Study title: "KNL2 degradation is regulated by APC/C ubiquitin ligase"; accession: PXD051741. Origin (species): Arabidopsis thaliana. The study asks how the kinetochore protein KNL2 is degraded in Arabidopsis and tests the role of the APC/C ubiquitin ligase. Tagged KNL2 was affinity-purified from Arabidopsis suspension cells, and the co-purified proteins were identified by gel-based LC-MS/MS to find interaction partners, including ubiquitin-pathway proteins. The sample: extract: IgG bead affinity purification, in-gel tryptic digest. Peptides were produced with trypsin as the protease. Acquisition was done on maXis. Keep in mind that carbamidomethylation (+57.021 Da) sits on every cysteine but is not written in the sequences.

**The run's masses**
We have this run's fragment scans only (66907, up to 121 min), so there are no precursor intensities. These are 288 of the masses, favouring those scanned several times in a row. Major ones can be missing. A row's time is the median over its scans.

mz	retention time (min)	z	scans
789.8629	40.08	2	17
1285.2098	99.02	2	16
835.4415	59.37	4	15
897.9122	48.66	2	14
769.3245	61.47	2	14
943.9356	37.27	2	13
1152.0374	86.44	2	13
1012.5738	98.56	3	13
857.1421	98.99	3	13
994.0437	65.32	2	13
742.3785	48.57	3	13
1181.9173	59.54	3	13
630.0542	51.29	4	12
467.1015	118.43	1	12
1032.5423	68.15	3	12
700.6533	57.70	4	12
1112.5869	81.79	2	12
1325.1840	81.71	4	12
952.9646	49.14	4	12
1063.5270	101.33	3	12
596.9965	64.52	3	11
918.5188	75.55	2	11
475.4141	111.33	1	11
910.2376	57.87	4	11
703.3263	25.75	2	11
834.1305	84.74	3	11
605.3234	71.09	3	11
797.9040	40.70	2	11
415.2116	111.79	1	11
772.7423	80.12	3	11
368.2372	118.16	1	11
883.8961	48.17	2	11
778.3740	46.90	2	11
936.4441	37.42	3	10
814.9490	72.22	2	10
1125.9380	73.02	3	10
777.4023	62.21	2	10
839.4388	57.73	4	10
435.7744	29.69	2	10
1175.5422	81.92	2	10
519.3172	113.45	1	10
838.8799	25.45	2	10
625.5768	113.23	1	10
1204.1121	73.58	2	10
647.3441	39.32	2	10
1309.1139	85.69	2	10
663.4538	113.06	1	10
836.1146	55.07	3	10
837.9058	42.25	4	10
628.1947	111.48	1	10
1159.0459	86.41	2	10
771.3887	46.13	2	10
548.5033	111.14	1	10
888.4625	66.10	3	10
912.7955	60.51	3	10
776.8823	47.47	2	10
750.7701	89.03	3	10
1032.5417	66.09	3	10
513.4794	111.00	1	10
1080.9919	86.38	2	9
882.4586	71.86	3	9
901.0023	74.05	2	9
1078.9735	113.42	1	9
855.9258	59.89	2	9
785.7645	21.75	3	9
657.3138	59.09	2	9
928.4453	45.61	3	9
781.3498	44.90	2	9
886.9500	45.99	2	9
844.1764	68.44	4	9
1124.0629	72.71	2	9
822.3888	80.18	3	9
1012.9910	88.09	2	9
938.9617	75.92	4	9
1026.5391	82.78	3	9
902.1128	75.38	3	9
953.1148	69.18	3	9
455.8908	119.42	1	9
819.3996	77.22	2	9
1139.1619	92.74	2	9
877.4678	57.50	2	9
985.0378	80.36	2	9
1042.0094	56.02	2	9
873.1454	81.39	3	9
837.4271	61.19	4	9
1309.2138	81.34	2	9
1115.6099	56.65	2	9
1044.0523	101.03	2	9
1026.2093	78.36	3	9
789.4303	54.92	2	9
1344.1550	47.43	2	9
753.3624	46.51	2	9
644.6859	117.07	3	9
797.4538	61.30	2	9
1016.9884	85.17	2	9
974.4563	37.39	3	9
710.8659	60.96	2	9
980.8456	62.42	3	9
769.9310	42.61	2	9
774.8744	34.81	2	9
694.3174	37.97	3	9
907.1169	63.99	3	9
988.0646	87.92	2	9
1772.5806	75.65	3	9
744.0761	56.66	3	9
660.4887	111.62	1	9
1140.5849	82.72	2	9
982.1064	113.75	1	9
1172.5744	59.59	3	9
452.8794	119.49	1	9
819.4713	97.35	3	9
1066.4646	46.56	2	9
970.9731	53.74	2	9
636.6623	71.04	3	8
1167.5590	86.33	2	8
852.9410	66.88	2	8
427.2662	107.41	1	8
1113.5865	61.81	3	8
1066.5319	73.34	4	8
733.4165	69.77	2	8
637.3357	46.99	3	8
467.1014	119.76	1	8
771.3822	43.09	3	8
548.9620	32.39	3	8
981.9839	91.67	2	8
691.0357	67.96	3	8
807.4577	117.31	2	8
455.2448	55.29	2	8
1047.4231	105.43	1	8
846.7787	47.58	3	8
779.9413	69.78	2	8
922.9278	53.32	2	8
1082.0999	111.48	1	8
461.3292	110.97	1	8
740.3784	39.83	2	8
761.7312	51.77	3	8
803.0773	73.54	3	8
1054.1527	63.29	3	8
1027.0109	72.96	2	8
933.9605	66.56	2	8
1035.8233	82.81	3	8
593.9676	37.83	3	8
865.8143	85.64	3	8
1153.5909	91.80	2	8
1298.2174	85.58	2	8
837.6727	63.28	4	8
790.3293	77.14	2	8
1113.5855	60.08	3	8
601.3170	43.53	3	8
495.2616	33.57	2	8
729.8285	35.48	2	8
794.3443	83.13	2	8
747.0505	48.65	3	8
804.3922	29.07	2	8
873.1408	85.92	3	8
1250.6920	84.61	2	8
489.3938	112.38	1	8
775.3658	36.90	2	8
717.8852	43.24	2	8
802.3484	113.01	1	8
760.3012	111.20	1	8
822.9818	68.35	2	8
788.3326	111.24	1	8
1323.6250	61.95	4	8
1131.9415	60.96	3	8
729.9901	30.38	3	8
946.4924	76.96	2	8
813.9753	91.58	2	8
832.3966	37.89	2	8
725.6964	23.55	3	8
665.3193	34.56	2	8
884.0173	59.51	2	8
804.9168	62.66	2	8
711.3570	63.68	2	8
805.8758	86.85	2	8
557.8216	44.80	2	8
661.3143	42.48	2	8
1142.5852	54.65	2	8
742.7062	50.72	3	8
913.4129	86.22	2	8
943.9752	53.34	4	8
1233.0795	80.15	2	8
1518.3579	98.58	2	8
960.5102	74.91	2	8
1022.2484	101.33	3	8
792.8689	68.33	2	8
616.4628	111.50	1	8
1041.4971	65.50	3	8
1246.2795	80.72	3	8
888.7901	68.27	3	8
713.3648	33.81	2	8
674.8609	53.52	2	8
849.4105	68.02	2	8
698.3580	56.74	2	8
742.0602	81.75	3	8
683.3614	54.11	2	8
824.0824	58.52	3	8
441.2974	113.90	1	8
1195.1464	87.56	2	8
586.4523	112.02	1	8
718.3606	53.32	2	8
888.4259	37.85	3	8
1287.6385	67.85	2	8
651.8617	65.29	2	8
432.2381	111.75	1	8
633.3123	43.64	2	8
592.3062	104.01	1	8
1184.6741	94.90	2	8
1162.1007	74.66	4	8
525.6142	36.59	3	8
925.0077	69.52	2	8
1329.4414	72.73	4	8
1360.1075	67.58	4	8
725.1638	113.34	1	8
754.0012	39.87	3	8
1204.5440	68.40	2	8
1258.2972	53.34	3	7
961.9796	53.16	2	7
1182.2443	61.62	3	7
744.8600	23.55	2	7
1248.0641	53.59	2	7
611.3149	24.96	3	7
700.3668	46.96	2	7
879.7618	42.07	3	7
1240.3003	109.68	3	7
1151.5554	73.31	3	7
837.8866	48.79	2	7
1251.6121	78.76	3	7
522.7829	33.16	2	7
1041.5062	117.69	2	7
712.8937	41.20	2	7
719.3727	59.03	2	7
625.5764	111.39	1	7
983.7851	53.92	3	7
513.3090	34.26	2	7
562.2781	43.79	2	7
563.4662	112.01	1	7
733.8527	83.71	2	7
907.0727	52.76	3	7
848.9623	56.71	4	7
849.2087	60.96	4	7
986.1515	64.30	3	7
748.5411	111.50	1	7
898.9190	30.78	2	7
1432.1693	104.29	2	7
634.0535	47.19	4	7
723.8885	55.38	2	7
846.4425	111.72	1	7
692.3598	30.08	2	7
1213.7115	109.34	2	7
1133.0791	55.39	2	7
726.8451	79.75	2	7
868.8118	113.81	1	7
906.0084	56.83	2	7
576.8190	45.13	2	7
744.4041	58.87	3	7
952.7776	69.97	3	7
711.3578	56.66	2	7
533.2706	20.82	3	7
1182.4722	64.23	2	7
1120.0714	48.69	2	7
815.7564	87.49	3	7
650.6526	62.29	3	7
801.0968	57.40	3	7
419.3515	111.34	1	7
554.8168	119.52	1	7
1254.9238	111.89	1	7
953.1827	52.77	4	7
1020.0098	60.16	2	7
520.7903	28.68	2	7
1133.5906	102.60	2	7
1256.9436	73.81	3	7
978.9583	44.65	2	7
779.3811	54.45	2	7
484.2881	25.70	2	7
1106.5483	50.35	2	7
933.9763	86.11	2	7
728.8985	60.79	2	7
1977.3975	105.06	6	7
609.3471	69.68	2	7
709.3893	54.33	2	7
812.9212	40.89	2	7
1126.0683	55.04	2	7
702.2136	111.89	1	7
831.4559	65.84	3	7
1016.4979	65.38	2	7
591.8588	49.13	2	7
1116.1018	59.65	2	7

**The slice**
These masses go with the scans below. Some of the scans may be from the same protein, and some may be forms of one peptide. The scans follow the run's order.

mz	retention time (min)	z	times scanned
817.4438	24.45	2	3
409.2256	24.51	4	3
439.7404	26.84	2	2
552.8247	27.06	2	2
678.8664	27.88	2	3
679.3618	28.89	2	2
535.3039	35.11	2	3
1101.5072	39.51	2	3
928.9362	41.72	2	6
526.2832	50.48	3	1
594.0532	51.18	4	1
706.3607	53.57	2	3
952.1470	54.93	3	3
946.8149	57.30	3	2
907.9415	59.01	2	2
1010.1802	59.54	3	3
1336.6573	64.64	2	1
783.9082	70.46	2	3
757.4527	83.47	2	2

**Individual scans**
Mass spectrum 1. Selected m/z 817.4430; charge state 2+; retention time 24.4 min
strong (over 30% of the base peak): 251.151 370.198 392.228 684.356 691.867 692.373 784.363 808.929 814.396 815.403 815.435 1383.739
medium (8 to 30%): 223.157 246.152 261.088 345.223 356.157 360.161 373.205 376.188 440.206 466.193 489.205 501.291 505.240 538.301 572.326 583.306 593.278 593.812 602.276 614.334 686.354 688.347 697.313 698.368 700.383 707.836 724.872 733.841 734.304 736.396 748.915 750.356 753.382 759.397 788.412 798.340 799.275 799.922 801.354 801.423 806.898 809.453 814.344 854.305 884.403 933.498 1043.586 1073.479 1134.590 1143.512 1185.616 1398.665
Peak labels:
| m/z | ion |
|---|---|
| 583.31 | y5+ |
| 684.36 | y6+ +T |
| 1383.74 | y12+ |
| 692.37 | y12++ |
| 748.92 | y13++ +I |
| 251.15 | b2+ +HI |
| 501.29 | b4+ +HL |
| 572.33 | b5+ +A |
| 700.38 | b6+ +Q |
| 370.20 | b3-H2O+ |
| 933.50 | b8-NH3+ |
| 691.87 | b12-H2O++ |
| 223.16 | a2+ |
| 808.93 | prec-NH3++ |
Match: HIHLAQHLTTFTSK (almost certain)
Source protein: Vacuolar protein-sorting-associated protein 33 homolog (VPS33, Q94KJ7)

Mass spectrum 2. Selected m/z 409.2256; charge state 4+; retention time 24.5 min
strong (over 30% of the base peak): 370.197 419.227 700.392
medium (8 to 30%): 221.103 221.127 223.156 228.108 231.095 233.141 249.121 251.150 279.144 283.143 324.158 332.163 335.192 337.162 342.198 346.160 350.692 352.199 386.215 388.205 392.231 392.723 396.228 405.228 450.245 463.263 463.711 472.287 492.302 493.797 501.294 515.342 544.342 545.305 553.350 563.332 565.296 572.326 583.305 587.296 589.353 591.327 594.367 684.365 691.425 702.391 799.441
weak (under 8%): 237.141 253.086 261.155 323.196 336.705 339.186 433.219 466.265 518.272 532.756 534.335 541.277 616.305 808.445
The same neutral mass as scan 1, in a different charge state and at about the same time. Recurring here: scan 1's b2+, b4+, b5+, b6+, y5+ and y6+.
Peak labels:
| m/z | ion |
|---|---|
| 335.19 | y3+ +TSK |
| 583.31 | y5+ +TF |
| 684.37 | y6+ +T |
| 251.15 | b2+ +HI |
| 388.21 | b3+ +H |
| 501.29 | b4+ +L |
| 572.33 | b5+ +A |
| 700.39 | b6+ +Q |
| 350.69 | b6++ |
| 419.23 | b7++ +H |
| 565.30 | y5-H2O+ |
| 233.14 | b2-H2O+ |
| 370.20 | b3-H2O+ |
| 223.16 | a2+ |
| 337.16 | internal AQH |
| 352.20 | internal HLT |
| 450.25 | internal HLAQ |
Match: HIHLAQHLTTFTSK (almost certain)
Source protein: Vacuolar protein-sorting-associated protein 33 homolog (VPS33, Q94KJ7)

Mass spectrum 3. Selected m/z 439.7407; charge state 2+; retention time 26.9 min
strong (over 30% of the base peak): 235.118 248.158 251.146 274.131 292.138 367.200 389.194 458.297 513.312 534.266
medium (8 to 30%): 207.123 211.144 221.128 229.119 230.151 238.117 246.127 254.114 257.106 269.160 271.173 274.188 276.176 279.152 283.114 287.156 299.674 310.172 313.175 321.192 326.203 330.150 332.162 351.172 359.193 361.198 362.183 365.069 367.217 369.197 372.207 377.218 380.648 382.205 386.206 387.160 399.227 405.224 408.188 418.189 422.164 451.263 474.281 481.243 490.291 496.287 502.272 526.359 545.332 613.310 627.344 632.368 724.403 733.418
Peak labels:
| m/z | ion |
|---|---|
| 248.16 | y2+ +TK |
| 490.29 | y4+ +LE |
| 627.34 | y5+ +H |
| 724.40 | y6+ +P |
| 389.19 | b4+ |
| 502.27 | b5+ +L |
| 230.15 | y2-H2O+ |
| 359.19 | y3-H2O+ |
| 382.21 | y7-H2O++ |
| 613.31 | b6-H2O+ |
| 361.20 | a4+ |
| 474.28 | a5+ |
Match: PGPHLETK (almost certain)
Source protein: Vacuolar protein-sorting-associated protein 33 homolog (VPS33, Q94KJ7)

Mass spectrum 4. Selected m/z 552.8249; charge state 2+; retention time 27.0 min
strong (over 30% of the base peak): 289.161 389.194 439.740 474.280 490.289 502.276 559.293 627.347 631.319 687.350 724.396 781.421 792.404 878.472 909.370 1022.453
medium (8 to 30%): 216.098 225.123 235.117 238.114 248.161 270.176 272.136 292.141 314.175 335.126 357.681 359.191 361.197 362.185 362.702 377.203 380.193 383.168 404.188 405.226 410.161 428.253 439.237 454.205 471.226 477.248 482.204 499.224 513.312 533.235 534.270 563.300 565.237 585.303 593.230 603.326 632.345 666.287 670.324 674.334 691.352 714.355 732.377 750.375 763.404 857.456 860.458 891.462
Relative to scan 3, the neutral mass is about 226.17 Da heavier. Shared peaks include that scan's y2+, y4+, y5+ and y6+.
Peak labels:
| m/z | ion |
|---|---|
| 248.16 | y2+ +TK |
| 377.20 | y3+ +E |
| 490.29 | y4+ +L |
| 627.35 | y5+ +H |
| 314.18 | y5++ |
| 724.40 | y6+ +P |
| 362.70 | y6++ |
| 781.42 | y7+ +G |
| 878.47 | y8+ +P |
| 439.74 | y8++ |
| 359.19 | y3-H2O+ |
| 763.40 | y7-H2O+ |
| 860.46 | y8-H2O+ |
| 292.14 | internal GPH |
| 362.19 | internal HLE-H2O |
| 380.19 | internal HLE |
| 389.19 | internal PGPH |
| 405.23 | internal GPHL |
| 477.25 | internal PHLE |
| 502.28 | internal PGPHL |
| 631.32 | internal PGPHLE |
Match: LLPGPHLETK (almost certain)
Source protein: Vacuolar protein-sorting-associated protein 33 homolog (VPS33, Q94KJ7)

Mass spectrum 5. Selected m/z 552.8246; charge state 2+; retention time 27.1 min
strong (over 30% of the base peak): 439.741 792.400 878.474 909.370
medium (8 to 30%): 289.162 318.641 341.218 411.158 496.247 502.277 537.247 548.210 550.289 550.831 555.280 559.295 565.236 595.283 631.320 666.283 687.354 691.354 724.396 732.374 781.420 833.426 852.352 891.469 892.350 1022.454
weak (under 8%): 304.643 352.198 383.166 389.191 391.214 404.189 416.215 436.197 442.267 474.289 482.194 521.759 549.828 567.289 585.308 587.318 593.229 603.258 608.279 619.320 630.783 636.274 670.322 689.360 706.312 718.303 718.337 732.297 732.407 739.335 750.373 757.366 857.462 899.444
Same precursor as scan 4 and at about the same time. Recurring here: scan 4's y6+, y7+, y8+ and y8++.
Peak labels:
| m/z | ion |
|---|---|
| 724.40 | y6+ |
| 781.42 | y7+ +G |
| 391.21 | y7++ |
| 878.47 | y8+ +P |
| 439.74 | y8++ |
| 389.19 | internal PGPH |
| 502.28 | internal PGPHL |
| 631.32 | internal PGPHLE |
Match: LLPGPHLETK (highly likely)
Source protein: Vacuolar protein-sorting-associated protein 33 homolog (VPS33, Q94KJ7)

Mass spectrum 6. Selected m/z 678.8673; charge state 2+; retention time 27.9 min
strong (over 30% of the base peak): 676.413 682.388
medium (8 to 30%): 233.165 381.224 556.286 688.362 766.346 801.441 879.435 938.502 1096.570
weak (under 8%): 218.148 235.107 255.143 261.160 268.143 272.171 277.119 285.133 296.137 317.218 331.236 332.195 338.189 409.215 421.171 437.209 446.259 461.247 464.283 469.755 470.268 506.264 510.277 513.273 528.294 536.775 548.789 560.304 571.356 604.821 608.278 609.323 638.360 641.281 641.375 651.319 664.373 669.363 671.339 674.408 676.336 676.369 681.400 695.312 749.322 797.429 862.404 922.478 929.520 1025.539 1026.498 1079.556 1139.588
Peak labels:
| m/z | ion |
|---|---|
| 218.15 | y2+ +AK |
| 331.24 | y3+ +I |
| 446.26 | y4+ +D |
| 560.30 | y5+ +N |
| 688.36 | y6+ +Q |
| 801.44 | y7+ +I |
| 938.50 | y8+ +H |
| 469.76 | y8++ |
| 1025.54 | y9+ +S |
| 513.27 | y9++ |
| 1096.57 | y10+ +A |
| 548.79 | y10++ |
| 261.16 | b2+ +FI |
| 332.20 | b3+ +A |
| 556.29 | b5+ +SH |
| 669.36 | b6+ +I |
| 797.43 | b7+ +Q |
| 1026.50 | b9+ +ND |
| 1139.59 | b10+ +I |
| 671.34 | y6-NH3+ |
| 461.25 | y8-NH3++ |
| 1079.56 | y10-NH3+ |
| 233.17 | a2+ |
| 528.29 | a5+ |
| 641.38 | a6+ |
| 409.22 | internal IASH |
Match: FIASHIQNDIAK (almost certain)
Source protein: Vacuolar protein-sorting-associated protein 33 homolog (VPS33, Q94KJ7)

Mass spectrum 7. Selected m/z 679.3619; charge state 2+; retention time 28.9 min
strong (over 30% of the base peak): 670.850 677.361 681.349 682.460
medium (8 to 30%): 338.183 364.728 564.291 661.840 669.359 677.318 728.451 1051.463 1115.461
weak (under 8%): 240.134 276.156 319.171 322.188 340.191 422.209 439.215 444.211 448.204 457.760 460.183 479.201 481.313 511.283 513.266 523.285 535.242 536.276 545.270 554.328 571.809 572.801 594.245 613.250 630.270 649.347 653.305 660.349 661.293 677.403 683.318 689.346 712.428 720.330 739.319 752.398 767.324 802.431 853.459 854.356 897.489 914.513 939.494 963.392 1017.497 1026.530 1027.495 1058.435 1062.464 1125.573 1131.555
Peak labels: no assignments
Match: unknown

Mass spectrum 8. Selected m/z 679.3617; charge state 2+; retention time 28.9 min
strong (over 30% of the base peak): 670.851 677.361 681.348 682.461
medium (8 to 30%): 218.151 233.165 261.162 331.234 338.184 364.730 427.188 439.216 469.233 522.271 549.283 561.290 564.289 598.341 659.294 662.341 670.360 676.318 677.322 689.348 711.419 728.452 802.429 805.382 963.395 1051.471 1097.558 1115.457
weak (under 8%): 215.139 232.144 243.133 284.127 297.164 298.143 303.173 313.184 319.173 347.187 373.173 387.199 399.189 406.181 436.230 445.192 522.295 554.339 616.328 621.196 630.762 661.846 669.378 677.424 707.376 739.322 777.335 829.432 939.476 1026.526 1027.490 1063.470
Relative to scan 6, this peptide measures about 0.99 Da heavier. Recurring here: that scan's b2+, b6+, y2+ and y3+. Moved by the same mass: scan 6's b9+ to 1027.49, y5+ to 561.29, y6+ to 689.35, y7+ to 802.43, y8+ to 939.48.
Peak labels:
| m/z | ion |
|---|---|
| 218.15 | y2+ +AK |
| 331.23 | y3+ +I |
| 561.29 | y5+ +N(+0.98)D |
| 689.35 | y6+ +Q |
| 802.43 | y7+ +I |
| 939.48 | y8+ +H |
| 1026.53 | y9+ +S |
| 1097.56 | y10+ +A |
| 549.28 | y10++ |
| 261.16 | b2+ +FI |
| 669.38 | b6+ |
| 1027.49 | b9+ +QN(+0.98)D |
| 233.17 | a2+ |
| 670.36 | prec-H2O++ |
| 670.85 | prec-NH3++ |
| 338.18 | internal SHI |
Match: FIASHIQN(+0.98)DIAK (highly likely)
Source protein: Vacuolar protein-sorting-associated protein 33 homolog (VPS33, Q94KJ7)

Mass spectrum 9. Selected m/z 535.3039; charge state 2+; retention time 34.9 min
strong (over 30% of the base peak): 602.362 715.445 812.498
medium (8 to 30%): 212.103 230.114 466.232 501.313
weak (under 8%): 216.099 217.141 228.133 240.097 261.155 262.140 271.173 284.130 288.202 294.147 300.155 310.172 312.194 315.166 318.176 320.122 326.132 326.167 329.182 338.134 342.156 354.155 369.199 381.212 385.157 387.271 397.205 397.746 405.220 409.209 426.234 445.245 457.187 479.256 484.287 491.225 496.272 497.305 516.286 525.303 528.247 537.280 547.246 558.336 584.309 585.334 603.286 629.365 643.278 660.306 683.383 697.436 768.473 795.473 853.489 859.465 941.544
Peak labels:
| m/z | ion |
|---|---|
| 288.20 | y2+ +LR |
| 387.27 | y3+ +V |
| 501.31 | y4+ +N |
| 602.36 | y5+ +T |
| 715.45 | y6+ +L |
| 812.50 | y7+ +P |
| 941.54 | y8+ +E |
| 271.17 | y2-NH3+ |
| 484.29 | y4-NH3+ |
| 585.33 | y5-NH3+ |
| 697.44 | y6-H2O+ |
| 795.47 | y7-NH3+ |
| 397.75 | y7-H2O++ |
| 240.10 | b2-H2O+ |
| 338.13 | b3-NH3+ |
| 230.11 | a2+ |
| 216.10 | internal TN |
| 315.17 | internal TNV |
| 329.18 | internal LTN |
| 426.23 | internal PLTN |
| 525.30 | internal PLTNV |
Match: QEPLTNVLR (almost certain)
Source protein: Vacuolar protein-sorting-associated protein 33 homolog (VPS33, Q94KJ7)

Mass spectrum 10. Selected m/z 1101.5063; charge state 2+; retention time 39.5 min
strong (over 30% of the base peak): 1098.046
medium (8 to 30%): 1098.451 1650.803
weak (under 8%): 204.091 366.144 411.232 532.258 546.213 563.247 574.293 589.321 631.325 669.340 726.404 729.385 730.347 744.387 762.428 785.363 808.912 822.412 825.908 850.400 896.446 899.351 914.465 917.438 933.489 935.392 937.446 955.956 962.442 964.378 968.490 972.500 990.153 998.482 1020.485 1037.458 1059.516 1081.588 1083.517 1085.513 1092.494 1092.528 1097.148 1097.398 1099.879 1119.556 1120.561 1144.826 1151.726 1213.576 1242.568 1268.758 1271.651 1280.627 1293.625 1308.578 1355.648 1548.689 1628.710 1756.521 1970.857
Peak labels: no assignments
Match: unassigned

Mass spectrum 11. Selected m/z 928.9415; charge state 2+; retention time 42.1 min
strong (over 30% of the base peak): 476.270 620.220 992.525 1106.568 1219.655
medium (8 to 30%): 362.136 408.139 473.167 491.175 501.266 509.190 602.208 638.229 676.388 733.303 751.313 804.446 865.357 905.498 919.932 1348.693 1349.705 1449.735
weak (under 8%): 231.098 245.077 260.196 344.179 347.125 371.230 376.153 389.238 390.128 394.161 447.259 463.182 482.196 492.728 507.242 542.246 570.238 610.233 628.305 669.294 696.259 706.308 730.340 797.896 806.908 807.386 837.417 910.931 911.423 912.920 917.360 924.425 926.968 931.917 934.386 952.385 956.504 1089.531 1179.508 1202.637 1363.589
Peak labels:
| m/z | ion |
|---|---|
| 260.20 | y2+ +LK |
| 389.24 | y3+ +E |
| 476.27 | y4+ +S |
| 676.39 | y6+ +TV |
| 804.45 | y7+ +Q |
| 905.50 | y8+ +T |
| 992.53 | y9+ +S |
| 1106.57 | y10+ +N |
| 1219.66 | y11+ +I |
| 1348.69 | y12+ +E |
| 1449.74 | y13+ +T |
| 806.91 | y14++ +Y |
| 245.08 | b2+ +ED |
| 408.14 | b3+ +Y |
| 509.19 | b4+ +T |
| 638.23 | b5+ +E |
| 751.31 | b6+ +I |
| 865.36 | b7+ +N |
| 952.39 | b8+ +S |
| 371.23 | y3-H2O+ |
| 1089.53 | y10-NH3+ |
| 797.90 | y14-H2O++ |
| 390.13 | b3-H2O+ |
| 491.18 | b4-H2O+ |
| 620.22 | b5-H2O+ |
| 733.30 | b6-H2O+ |
| 934.39 | b8-H2O+ |
| 1363.59 | b12-H2O+ |
| 610.23 | a5+ |
| 919.93 | prec-H2O++ |
| 231.10 | internal TE |
| 344.18 | internal TEI |
| 376.15 | internal YTE-H2O |
| 394.16 | internal YTE |
| 507.24 | internal YTEI |
| 1349.71 | y12+ isotope |
Match: EDYTEINSTQTVSELK (almost certain)
Source protein: Vacuolar protein-sorting-associated protein 33 homolog (VPS33, Q94KJ7)

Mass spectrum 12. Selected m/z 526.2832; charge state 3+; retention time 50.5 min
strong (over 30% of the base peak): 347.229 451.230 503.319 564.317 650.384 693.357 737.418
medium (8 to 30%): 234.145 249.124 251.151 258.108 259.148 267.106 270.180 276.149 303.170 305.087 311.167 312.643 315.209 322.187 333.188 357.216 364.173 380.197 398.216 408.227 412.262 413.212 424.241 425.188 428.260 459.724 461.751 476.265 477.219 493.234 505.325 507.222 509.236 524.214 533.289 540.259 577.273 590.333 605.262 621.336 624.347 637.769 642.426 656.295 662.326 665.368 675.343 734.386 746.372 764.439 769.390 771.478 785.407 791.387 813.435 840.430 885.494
Peak labels:
| m/z | ion |
|---|---|
| 234.15 | y2+ +SK |
| 347.23 | y3+ +I |
| 503.32 | y5+ +GV |
| 650.38 | y6+ +F |
| 737.42 | y7+ +S |
| 322.19 | b3+ +AIH |
| 451.23 | b4+ +E |
| 564.32 | b5+ +L |
| 693.36 | b6+ +E |
| 840.43 | b7+ +F |
| 675.34 | b6-H2O+ |
| 270.18 | internal GVI |
| 357.22 | internal GVIS |
| 509.24 | internal HELE |
Match: AIHELEFSFGVISK (almost certain)
Source protein: Vacuolar protein-sorting-associated protein 33 homolog (VPS33, Q94KJ7)

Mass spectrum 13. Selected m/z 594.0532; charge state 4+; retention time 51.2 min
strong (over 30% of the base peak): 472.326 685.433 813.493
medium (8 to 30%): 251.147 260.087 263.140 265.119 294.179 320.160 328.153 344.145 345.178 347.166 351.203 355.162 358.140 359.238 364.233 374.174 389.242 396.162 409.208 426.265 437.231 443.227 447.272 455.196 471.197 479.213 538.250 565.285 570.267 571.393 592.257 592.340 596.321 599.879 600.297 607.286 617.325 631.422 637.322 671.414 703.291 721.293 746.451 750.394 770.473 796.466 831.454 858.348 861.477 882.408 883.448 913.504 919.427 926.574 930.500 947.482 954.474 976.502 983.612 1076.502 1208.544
Peak labels:
| m/z | ion |
|---|---|
| 389.24 | y3+ +LEK |
| 617.33 | y5+ +NN |
| 831.45 | y7+ +TL |
| 750.39 | y13++ |
| 374.17 | b3+ +MEL |
| 600.30 | y5-NH3+ |
| 913.50 | y8-NH3+ |
Match: MELLHSYGFEHVVTLNNLEK (highly likely)
Source protein: Vacuolar protein-sorting-associated protein 33 homolog (VPS33, Q94KJ7)

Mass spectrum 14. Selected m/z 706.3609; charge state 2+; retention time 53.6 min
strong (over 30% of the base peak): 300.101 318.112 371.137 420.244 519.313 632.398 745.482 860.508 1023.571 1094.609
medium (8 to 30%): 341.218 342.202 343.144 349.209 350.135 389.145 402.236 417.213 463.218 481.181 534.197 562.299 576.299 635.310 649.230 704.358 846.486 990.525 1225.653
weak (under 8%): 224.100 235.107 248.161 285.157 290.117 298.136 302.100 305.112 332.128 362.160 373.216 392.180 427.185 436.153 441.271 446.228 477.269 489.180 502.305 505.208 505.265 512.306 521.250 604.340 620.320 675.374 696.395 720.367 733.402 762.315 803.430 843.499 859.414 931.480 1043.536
Peak labels:
| m/z | ion |
|---|---|
| 248.16 | y2+ +TK |
| 349.21 | y3+ +T |
| 420.24 | y4+ +A |
| 519.31 | y5+ +V |
| 632.40 | y6+ +I |
| 745.48 | y7+ +L |
| 860.51 | y8+ +D |
| 1023.57 | y9+ +Y |
| 1094.61 | y10+ +A |
| 1225.65 | y11+ +M |
| 318.11 | b3+ +EGM |
| 389.15 | b4+ +A |
| 402.24 | y4-H2O+ |
| 300.10 | b3-H2O+ |
| 371.14 | b4-H2O+ |
| 534.20 | b5-H2O+ |
| 649.23 | b6-H2O+ |
| 762.32 | b7-H2O+ |
| 290.12 | a3+ |
| 235.11 | internal AY |
| 342.20 | internal DLI |
| 350.14 | internal AYD |
| 392.18 | internal YDL |
| 441.27 | internal DLIV |
| 463.22 | internal AYDL |
| 505.27 | internal YDLI |
Match: EGMAYDLIVATTK (almost certain)
Source protein: Vacuolar protein-sorting-associated protein 33 homolog (VPS33, Q94KJ7)

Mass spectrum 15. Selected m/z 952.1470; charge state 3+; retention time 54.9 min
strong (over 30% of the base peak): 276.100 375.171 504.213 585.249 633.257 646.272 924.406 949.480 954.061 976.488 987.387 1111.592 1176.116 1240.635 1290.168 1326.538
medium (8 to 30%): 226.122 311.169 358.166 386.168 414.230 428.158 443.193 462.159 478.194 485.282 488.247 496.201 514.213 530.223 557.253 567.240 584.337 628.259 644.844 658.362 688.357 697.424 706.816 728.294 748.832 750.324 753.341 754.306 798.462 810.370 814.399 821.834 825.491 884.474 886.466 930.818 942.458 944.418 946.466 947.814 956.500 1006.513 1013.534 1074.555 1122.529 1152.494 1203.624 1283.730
Peak labels:
| m/z | ion |
|---|---|
| 1283.73 | y11+ |
| 798.46 | y14++ +VGR |
| 1013.53 | y18++ |
| 1111.59 | y20++ +PV |
| 1176.12 | y21++ +E |
| 1240.64 | y22++ +E |
| 1290.17 | y23++ +V |
| 276.10 | b2+ +M(+15.99)Q |
| 375.17 | b3+ +V |
| 504.21 | b4+ +E |
| 633.26 | b5+ +E |
| 311.17 | b3-CH4SO+ |
| 930.82 | prec-CH4SO+++ |
| 946.47 | prec-NH3+++ |
| 386.17 | internal NDVG |
Match: M(+15.99)QVEEPVNSNDVGRPEVDTLILLDR (highly likely)
Source protein: Vacuolar protein-sorting-associated protein 33 homolog (VPS33, Q94KJ7)

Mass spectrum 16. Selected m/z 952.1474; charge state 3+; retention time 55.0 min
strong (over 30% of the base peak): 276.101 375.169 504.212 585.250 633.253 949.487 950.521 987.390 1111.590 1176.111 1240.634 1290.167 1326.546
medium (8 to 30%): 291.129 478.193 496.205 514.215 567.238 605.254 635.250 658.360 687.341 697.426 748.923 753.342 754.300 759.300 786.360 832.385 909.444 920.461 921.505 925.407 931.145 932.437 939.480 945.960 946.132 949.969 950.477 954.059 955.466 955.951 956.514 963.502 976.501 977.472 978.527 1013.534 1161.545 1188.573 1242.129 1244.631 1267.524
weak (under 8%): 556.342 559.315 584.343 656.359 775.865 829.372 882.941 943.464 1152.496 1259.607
The same precursor as scan 15 and at about the same time. The peaks in common include scan 15's b3+, b4+, b5+, y18++, y20++, y21++, y22++ and y23++.
Peak labels:
| m/z | ion |
|---|---|
| 748.92 | y13++ |
| 956.51 | y17++ |
| 1013.53 | y18++ +N |
| 1111.59 | y20++ +PV |
| 1176.11 | y21++ +E |
| 1240.63 | y22++ +E |
| 1290.17 | y23++ +V |
| 276.10 | b2+ +M(+15.99)Q |
| 375.17 | b3+ +V |
| 504.21 | b4+ +E |
| 633.25 | b5+ +E |
| 829.37 | b7+ +PV |
| 786.36 | b14++ |
| 925.41 | b8-H2O+ |
| 1161.55 | b21-NH3++ |
Match: M(+15.99)QVEEPVNSNDVGRPEVDTLILLDR (highly likely)
Source protein: Vacuolar protein-sorting-associated protein 33 homolog (VPS33, Q94KJ7)

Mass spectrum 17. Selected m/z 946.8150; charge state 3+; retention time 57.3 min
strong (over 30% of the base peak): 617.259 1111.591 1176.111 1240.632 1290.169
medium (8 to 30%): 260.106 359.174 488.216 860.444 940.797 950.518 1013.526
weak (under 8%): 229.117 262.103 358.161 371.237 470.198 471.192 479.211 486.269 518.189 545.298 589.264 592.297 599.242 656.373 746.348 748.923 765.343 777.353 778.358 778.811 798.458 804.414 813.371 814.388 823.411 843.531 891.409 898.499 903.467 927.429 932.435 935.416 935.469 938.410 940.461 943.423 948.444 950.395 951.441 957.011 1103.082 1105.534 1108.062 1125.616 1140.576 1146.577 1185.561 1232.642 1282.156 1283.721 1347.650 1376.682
Compared with scan 15, this peptide measures about 16.00 Da lighter. The peaks in common include scan 15's y11+, y14++, y18++, y20++, y21++, y22++ and y23++. Moved by the same mass: that scan's b2+ to 260.11, b3+ to 359.17, b4+ to 488.22, b5+ to 617.26.
Peak labels:
| m/z | ion |
|---|---|
| 843.53 | y7+ |
| 1283.72 | y11+ |
| 748.92 | y13++ +GR |
| 798.46 | y14++ +V |
| 1013.53 | y18++ |
| 1111.59 | y20++ +PV |
| 1176.11 | y21++ +E |
| 1240.63 | y22++ +E |
| 1290.17 | y23++ +V |
| 860.44 | y23+++ |
| 260.11 | b2+ +MQ |
| 359.17 | b3+ +V |
| 488.22 | b4+ +E |
| 617.26 | b5+ +E |
| 927.43 | b8+ +PVN |
| 778.36 | b14++ |
| 891.41 | b16++ +PE |
| 1103.08 | y20-NH3++ |
| 471.19 | b4-NH3+ |
| 599.24 | b5-H2O+ |
| 932.44 | b17-NH3++ |
| 589.26 | a5+ |
| 229.12 | internal VE |
| 358.16 | internal VEE |
Match: MQVEEPVNSNDVGRPEVDTLILLDR (almost certain)
Source protein: Vacuolar protein-sorting-associated protein 33 homolog (VPS33, Q94KJ7)
Likely also present: GYSSEQIQVLEGLDPVR, 2+, precursor 945.48. Ions: y3+ 371.24, y4+ 486.27, y6+ 656.37, b7+ 765.34, y8+ 898.50, y10+ 1125.62

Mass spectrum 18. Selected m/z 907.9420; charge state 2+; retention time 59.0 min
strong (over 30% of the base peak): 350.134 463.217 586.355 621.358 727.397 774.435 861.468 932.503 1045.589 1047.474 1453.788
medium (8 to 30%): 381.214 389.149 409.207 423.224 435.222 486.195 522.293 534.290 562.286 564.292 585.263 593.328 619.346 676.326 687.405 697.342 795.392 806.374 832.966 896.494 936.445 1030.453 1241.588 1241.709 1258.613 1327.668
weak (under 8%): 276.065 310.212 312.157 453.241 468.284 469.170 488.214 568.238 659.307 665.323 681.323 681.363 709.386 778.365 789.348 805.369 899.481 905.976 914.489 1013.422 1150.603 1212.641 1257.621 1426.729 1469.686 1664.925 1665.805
Peak labels:
| m/z | ion |
|---|---|
| 1212.64 | y11+ |
| 1327.67 | y12+ +D |
| 1426.73 | y13+ +V |
| 276.07 | b2+ +DC |
| 389.15 | b3+ +L |
| 488.21 | b4+ +V |
Match: DCLVDGDVSSLWHIAK (highly likely)
Source protein: Vacuolar protein-sorting-associated protein 33 homolog (VPS33, Q94KJ7)

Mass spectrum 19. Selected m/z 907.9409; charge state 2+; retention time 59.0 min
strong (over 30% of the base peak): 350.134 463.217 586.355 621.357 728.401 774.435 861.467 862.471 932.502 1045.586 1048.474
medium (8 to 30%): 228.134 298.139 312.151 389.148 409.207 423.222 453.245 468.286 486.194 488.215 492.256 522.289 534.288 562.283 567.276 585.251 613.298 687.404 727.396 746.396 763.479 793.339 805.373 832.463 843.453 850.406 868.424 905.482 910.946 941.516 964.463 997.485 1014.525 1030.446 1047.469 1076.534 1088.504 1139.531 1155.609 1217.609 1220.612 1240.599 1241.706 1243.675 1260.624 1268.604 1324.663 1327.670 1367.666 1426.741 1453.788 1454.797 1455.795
Same precursor as scan 18 and at about the same time. The peaks in common include that scan's b3+, b4+ and y12+.
Peak labels:
| m/z | ion |
|---|---|
| 468.29 | y4+ |
| 941.52 | y8+ |
| 1155.61 | y10+ +DV |
| 1327.67 | y12+ +DG |
| 389.15 | b3+ +DCL |
| 488.22 | b4+ +V |
Match: DCLVDGDVSSLWHIAK (highly likely)
Source protein: Vacuolar protein-sorting-associated protein 33 homolog (VPS33, Q94KJ7)

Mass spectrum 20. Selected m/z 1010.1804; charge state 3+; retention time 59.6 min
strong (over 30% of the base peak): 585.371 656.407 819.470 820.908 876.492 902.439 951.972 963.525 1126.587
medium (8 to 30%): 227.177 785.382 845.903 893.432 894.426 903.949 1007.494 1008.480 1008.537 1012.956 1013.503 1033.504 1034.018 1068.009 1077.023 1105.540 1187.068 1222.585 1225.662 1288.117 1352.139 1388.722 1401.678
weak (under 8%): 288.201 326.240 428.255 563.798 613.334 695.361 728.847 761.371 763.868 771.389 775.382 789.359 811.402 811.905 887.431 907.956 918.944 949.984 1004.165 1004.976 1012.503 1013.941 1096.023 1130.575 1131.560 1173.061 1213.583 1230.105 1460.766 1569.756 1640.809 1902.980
Peak labels:
| m/z | ion |
|---|---|
| 288.20 | y2+ +IR |
| 585.37 | y5+ +PLS |
| 656.41 | y6+ +A |
| 819.47 | y7+ +Y |
| 876.49 | y8+ +G |
| 963.53 | y9+ +S |
| 1126.59 | y10+ +Y |
| 563.80 | y10++ |
| 1225.66 | y11+ +V |
| 613.33 | y11++ |
| 1388.72 | y12+ +Y |
| 949.98 | y17++ |
| 1230.11 | y22++ |
| 1352.14 | y24++ +ED |
| 1401.68 | y25++ +V |
| 227.18 | b2+ +LI |
| 326.24 | b3+ +V |
| 887.43 | b8+ |
| 1130.58 | b10+ +SR |
| 728.85 | b13++ +PND |
| 1569.76 | b14+ +I |
| 785.38 | b14++ |
| 1640.81 | b15+ +A |
| 820.91 | b15++ |
| 902.44 | b16++ +Y |
| 951.97 | b17++ +V |
| 1033.50 | b18++ +Y |
| 1077.02 | b19++ +S |
| 1105.54 | b20++ +G |
| 1187.07 | b21++ +Y |
| 1222.59 | b22++ +A |
| 811.91 | b15-H2O++ |
| 893.43 | b16-H2O++ |
| 1068.01 | b19-H2O++ |
| 1213.58 | b22-H2O++ |
| 1004.17 | prec-H2O+++ |
Match: LIVEDTDTSRPNDIAYVYSGYAPLSIR (almost certain)
Source protein: Vacuolar protein-sorting-associated protein 33 homolog (VPS33, Q94KJ7)

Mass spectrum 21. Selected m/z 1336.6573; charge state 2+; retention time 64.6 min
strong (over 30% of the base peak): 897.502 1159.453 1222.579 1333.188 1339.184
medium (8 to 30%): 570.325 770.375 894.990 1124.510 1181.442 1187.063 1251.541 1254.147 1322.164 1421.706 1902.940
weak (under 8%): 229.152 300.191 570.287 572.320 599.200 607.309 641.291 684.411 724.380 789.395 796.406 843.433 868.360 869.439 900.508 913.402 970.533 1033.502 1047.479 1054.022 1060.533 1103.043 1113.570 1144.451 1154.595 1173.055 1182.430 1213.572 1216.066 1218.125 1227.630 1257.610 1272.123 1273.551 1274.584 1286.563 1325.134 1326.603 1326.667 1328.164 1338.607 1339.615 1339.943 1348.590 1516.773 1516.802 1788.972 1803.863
Against scan 20, this peptide measures about 356.22 Da lighter. The peaks in common include that scan's b18++, b21++ and b22++. Moved by the same mass: scan 20's y5+ to 229.15 (y2+ here), y6+ to 300.19 (y3+ here), y9+ to 607.31 (y6+ here), y10+ to 770.38 (y7+ here), y11+ to 869.44 (y8+ here).
Peak labels:
| m/z | ion |
|---|---|
| 229.15 | y2+ +PL |
| 300.19 | y3+ +A |
| 607.31 | y6+ +SGY |
| 770.38 | y7+ +Y |
| 869.44 | y8+ +V |
| 1227.63 | b11+ |
| 1803.86 | b16+ |
| 1902.94 | b17+ +V |
| 1033.50 | b18++ +Y |
| 1187.06 | b21++ +SGY |
| 1222.58 | b22++ +A |
| 1213.57 | b22-H2O++ |
| 1328.16 | prec-NH3++ |
Match: LIVEDTDTSRPNDIAYVYSGYAPL (highly likely)
Source protein: Vacuolar protein-sorting-associated protein 33 homolog (VPS33, Q94KJ7)

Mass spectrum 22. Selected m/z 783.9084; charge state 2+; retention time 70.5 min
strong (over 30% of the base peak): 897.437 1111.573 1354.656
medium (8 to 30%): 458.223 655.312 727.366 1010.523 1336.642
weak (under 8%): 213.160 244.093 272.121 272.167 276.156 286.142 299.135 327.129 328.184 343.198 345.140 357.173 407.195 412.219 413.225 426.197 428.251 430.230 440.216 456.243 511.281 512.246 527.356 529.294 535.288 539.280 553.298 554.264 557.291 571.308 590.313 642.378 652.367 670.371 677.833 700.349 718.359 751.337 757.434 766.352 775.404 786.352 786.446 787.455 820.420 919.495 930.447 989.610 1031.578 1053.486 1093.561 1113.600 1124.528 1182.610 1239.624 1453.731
Peak labels:
| m/z | ion |
|---|---|
| 276.16 | y2+ +EK |
| 407.20 | y3+ +M |
| 554.26 | y4+ +F |
| 655.31 | y5+ +T |
| 897.44 | y7+ +IE |
| 1010.52 | y8+ +L |
| 1111.57 | y9+ +T |
| 1182.61 | y10+ +A |
| 1239.62 | y11+ +G |
| 1354.66 | y12+ +N(+0.98) |
| 677.83 | y12++ |
| 1453.73 | y13+ +V |
| 727.37 | y13++ |
| 213.16 | b2+ +IV |
| 328.18 | b3+ +N(+0.98) |
| 456.24 | b5+ +GA |
| 557.29 | b6+ +T |
| 670.37 | b7+ +L |
| 766.35 | y6-H2O+ |
| 440.22 | y7-H2O++ |
| 1093.56 | y9-H2O+ |
| 1336.64 | y12-H2O+ |
| 718.36 | y13-H2O++ |
| 539.28 | b6-H2O+ |
| 652.37 | b7-H2O+ |
| 428.25 | a5+ |
| 529.29 | a6+ |
| 642.38 | a7+ |
| 775.40 | prec-NH3++ |
| 244.09 | internal N(+0.98)GA |
| 343.20 | internal GATL |
| 345.14 | internal N(+0.98)GAT |
Match: IVN(+0.98)GATLIETFMEK (almost certain)
Source protein: Vacuolar protein-sorting-associated protein 33 homolog (VPS33, Q94KJ7)

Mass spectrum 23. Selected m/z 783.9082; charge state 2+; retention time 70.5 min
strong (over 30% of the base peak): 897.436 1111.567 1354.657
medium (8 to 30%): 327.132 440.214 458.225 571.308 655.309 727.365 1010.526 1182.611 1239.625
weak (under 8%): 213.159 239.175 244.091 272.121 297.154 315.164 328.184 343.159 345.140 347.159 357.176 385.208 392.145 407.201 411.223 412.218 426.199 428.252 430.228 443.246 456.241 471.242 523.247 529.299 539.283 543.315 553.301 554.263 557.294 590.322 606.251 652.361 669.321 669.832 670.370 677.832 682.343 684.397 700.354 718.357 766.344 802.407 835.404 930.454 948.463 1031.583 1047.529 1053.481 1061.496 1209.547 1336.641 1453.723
Same precursor as scan 22 and at about the same time. The peaks in common include that scan's y8+, y9+, y10+, y11+, y12+, y12++, y13+ and y13++.
Peak labels:
| m/z | ion |
|---|---|
| 407.20 | y3+ +MEK |
| 554.26 | y4+ +F |
| 655.31 | y5+ +T |
| 897.44 | y7+ +IE |
| 1010.53 | y8+ +L |
| 1111.57 | y9+ +T |
| 1182.61 | y10+ +A |
| 1239.63 | y11+ +G |
| 1354.66 | y12+ +N(+0.98) |
| 677.83 | y12++ |
| 1453.72 | y13+ +V |
| 727.37 | y13++ |
| 213.16 | b2+ +IV |
| 328.18 | b3+ +N(+0.98) |
| 385.21 | b4+ +G |
| 456.24 | b5+ +A |
| 557.29 | b6+ +T |
| 670.37 | b7+ +L |
| 766.34 | y6-H2O+ |
| 440.21 | y7-H2O++ |
| 1336.64 | y12-H2O+ |
| 669.32 | y12-NH3++ |
| 718.36 | y13-H2O++ |
| 539.28 | b6-H2O+ |
| 652.36 | b7-H2O+ |
| 428.25 | a5+ |
| 529.30 | a6+ |
| 244.09 | internal N(+0.98)GA |
| 272.12 | internal VN(+0.98)G |
| 343.16 | internal VN(+0.98)GA |
| 345.14 | internal N(+0.98)GAT |
Match: IVN(+0.98)GATLIETFMEK (almost certain)
Source protein: Vacuolar protein-sorting-associated protein 33 homolog (VPS33, Q94KJ7)

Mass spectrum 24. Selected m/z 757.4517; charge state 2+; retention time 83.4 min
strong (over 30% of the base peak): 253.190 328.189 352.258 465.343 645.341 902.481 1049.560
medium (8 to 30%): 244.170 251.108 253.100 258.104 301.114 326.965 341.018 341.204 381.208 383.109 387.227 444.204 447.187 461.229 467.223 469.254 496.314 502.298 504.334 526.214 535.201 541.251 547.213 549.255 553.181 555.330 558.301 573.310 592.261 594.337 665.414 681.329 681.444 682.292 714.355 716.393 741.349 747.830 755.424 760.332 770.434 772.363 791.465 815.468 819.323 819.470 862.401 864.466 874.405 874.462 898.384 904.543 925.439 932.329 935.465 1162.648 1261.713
Peak labels:
| m/z | ion |
|---|---|
| 716.39 | y7+ |
| 815.47 | y8+ +V |
| 1049.56 | y10+ +FS |
| 1162.65 | y11+ +L |
| 1261.71 | y12+ +V |
| 253.19 | b2+ +(+26.02)-LL |
| 352.26 | b3+ +V |
| 465.34 | b4+ +L |
| 573.31 | y11-NH3++ |
Match: (+26.02)-LLVLFSVTNSGLPK (highly likely)
Source protein: Vacuolar protein-sorting-associated protein 33 homolog (VPS33, Q94KJ7)

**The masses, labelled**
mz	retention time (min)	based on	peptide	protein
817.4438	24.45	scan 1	HIHLAQHLTTFTSK	VPS33
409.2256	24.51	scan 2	HIHLAQHLTTFTSK	VPS33
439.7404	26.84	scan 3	PGPHLETK	VPS33
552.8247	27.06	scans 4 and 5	LLPGPHLETK	VPS33
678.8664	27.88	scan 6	FIASHIQNDIAK	VPS33
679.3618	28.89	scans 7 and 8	FIASHIQN(+0.98)DIAK	VPS33
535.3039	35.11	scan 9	QEPLTNVLR	VPS33
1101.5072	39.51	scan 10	unknown	-
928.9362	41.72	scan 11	EDYTEINSTQTVSELK	VPS33
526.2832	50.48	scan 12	AIHELEFSFGVISK	VPS33
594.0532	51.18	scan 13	MELLHSYGFEHVVTLNNLEK	VPS33
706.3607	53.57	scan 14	EGMAYDLIVATTK	VPS33
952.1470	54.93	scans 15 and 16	M(+15.99)QVEEPVNSNDVGRPEVDTLILLDR	VPS33
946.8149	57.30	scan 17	MQVEEPVNSNDVGRPEVDTLILLDR	VPS33
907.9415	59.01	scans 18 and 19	DCLVDGDVSSLWHIAK	VPS33
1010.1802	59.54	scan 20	LIVEDTDTSRPNDIAYVYSGYAPLSIR	VPS33
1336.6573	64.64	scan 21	LIVEDTDTSRPNDIAYVYSGYAPL	VPS33
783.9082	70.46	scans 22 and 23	IVN(+0.98)GATLIETFMEK	VPS33
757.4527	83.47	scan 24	(+26.02)-LLVLFSVTNSGLPK	VPS33

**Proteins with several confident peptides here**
- Scans 1, 2, 3, 4, 5, 6, 8, 9, 11, 12, 13, 14, 15, 16, 17, 18, 19, 20, 21, 22, 23 and 24: 15 peptides of Vacuolar protein-sorting-associated protein 33 homolog (VPS33, Q94KJ7). These scans cover residues 92-103, 161-190, 208-232, 312-327, 342-355, 388-410, 418-437, 459-485, 504-513 and 564-590 of its 592 residues.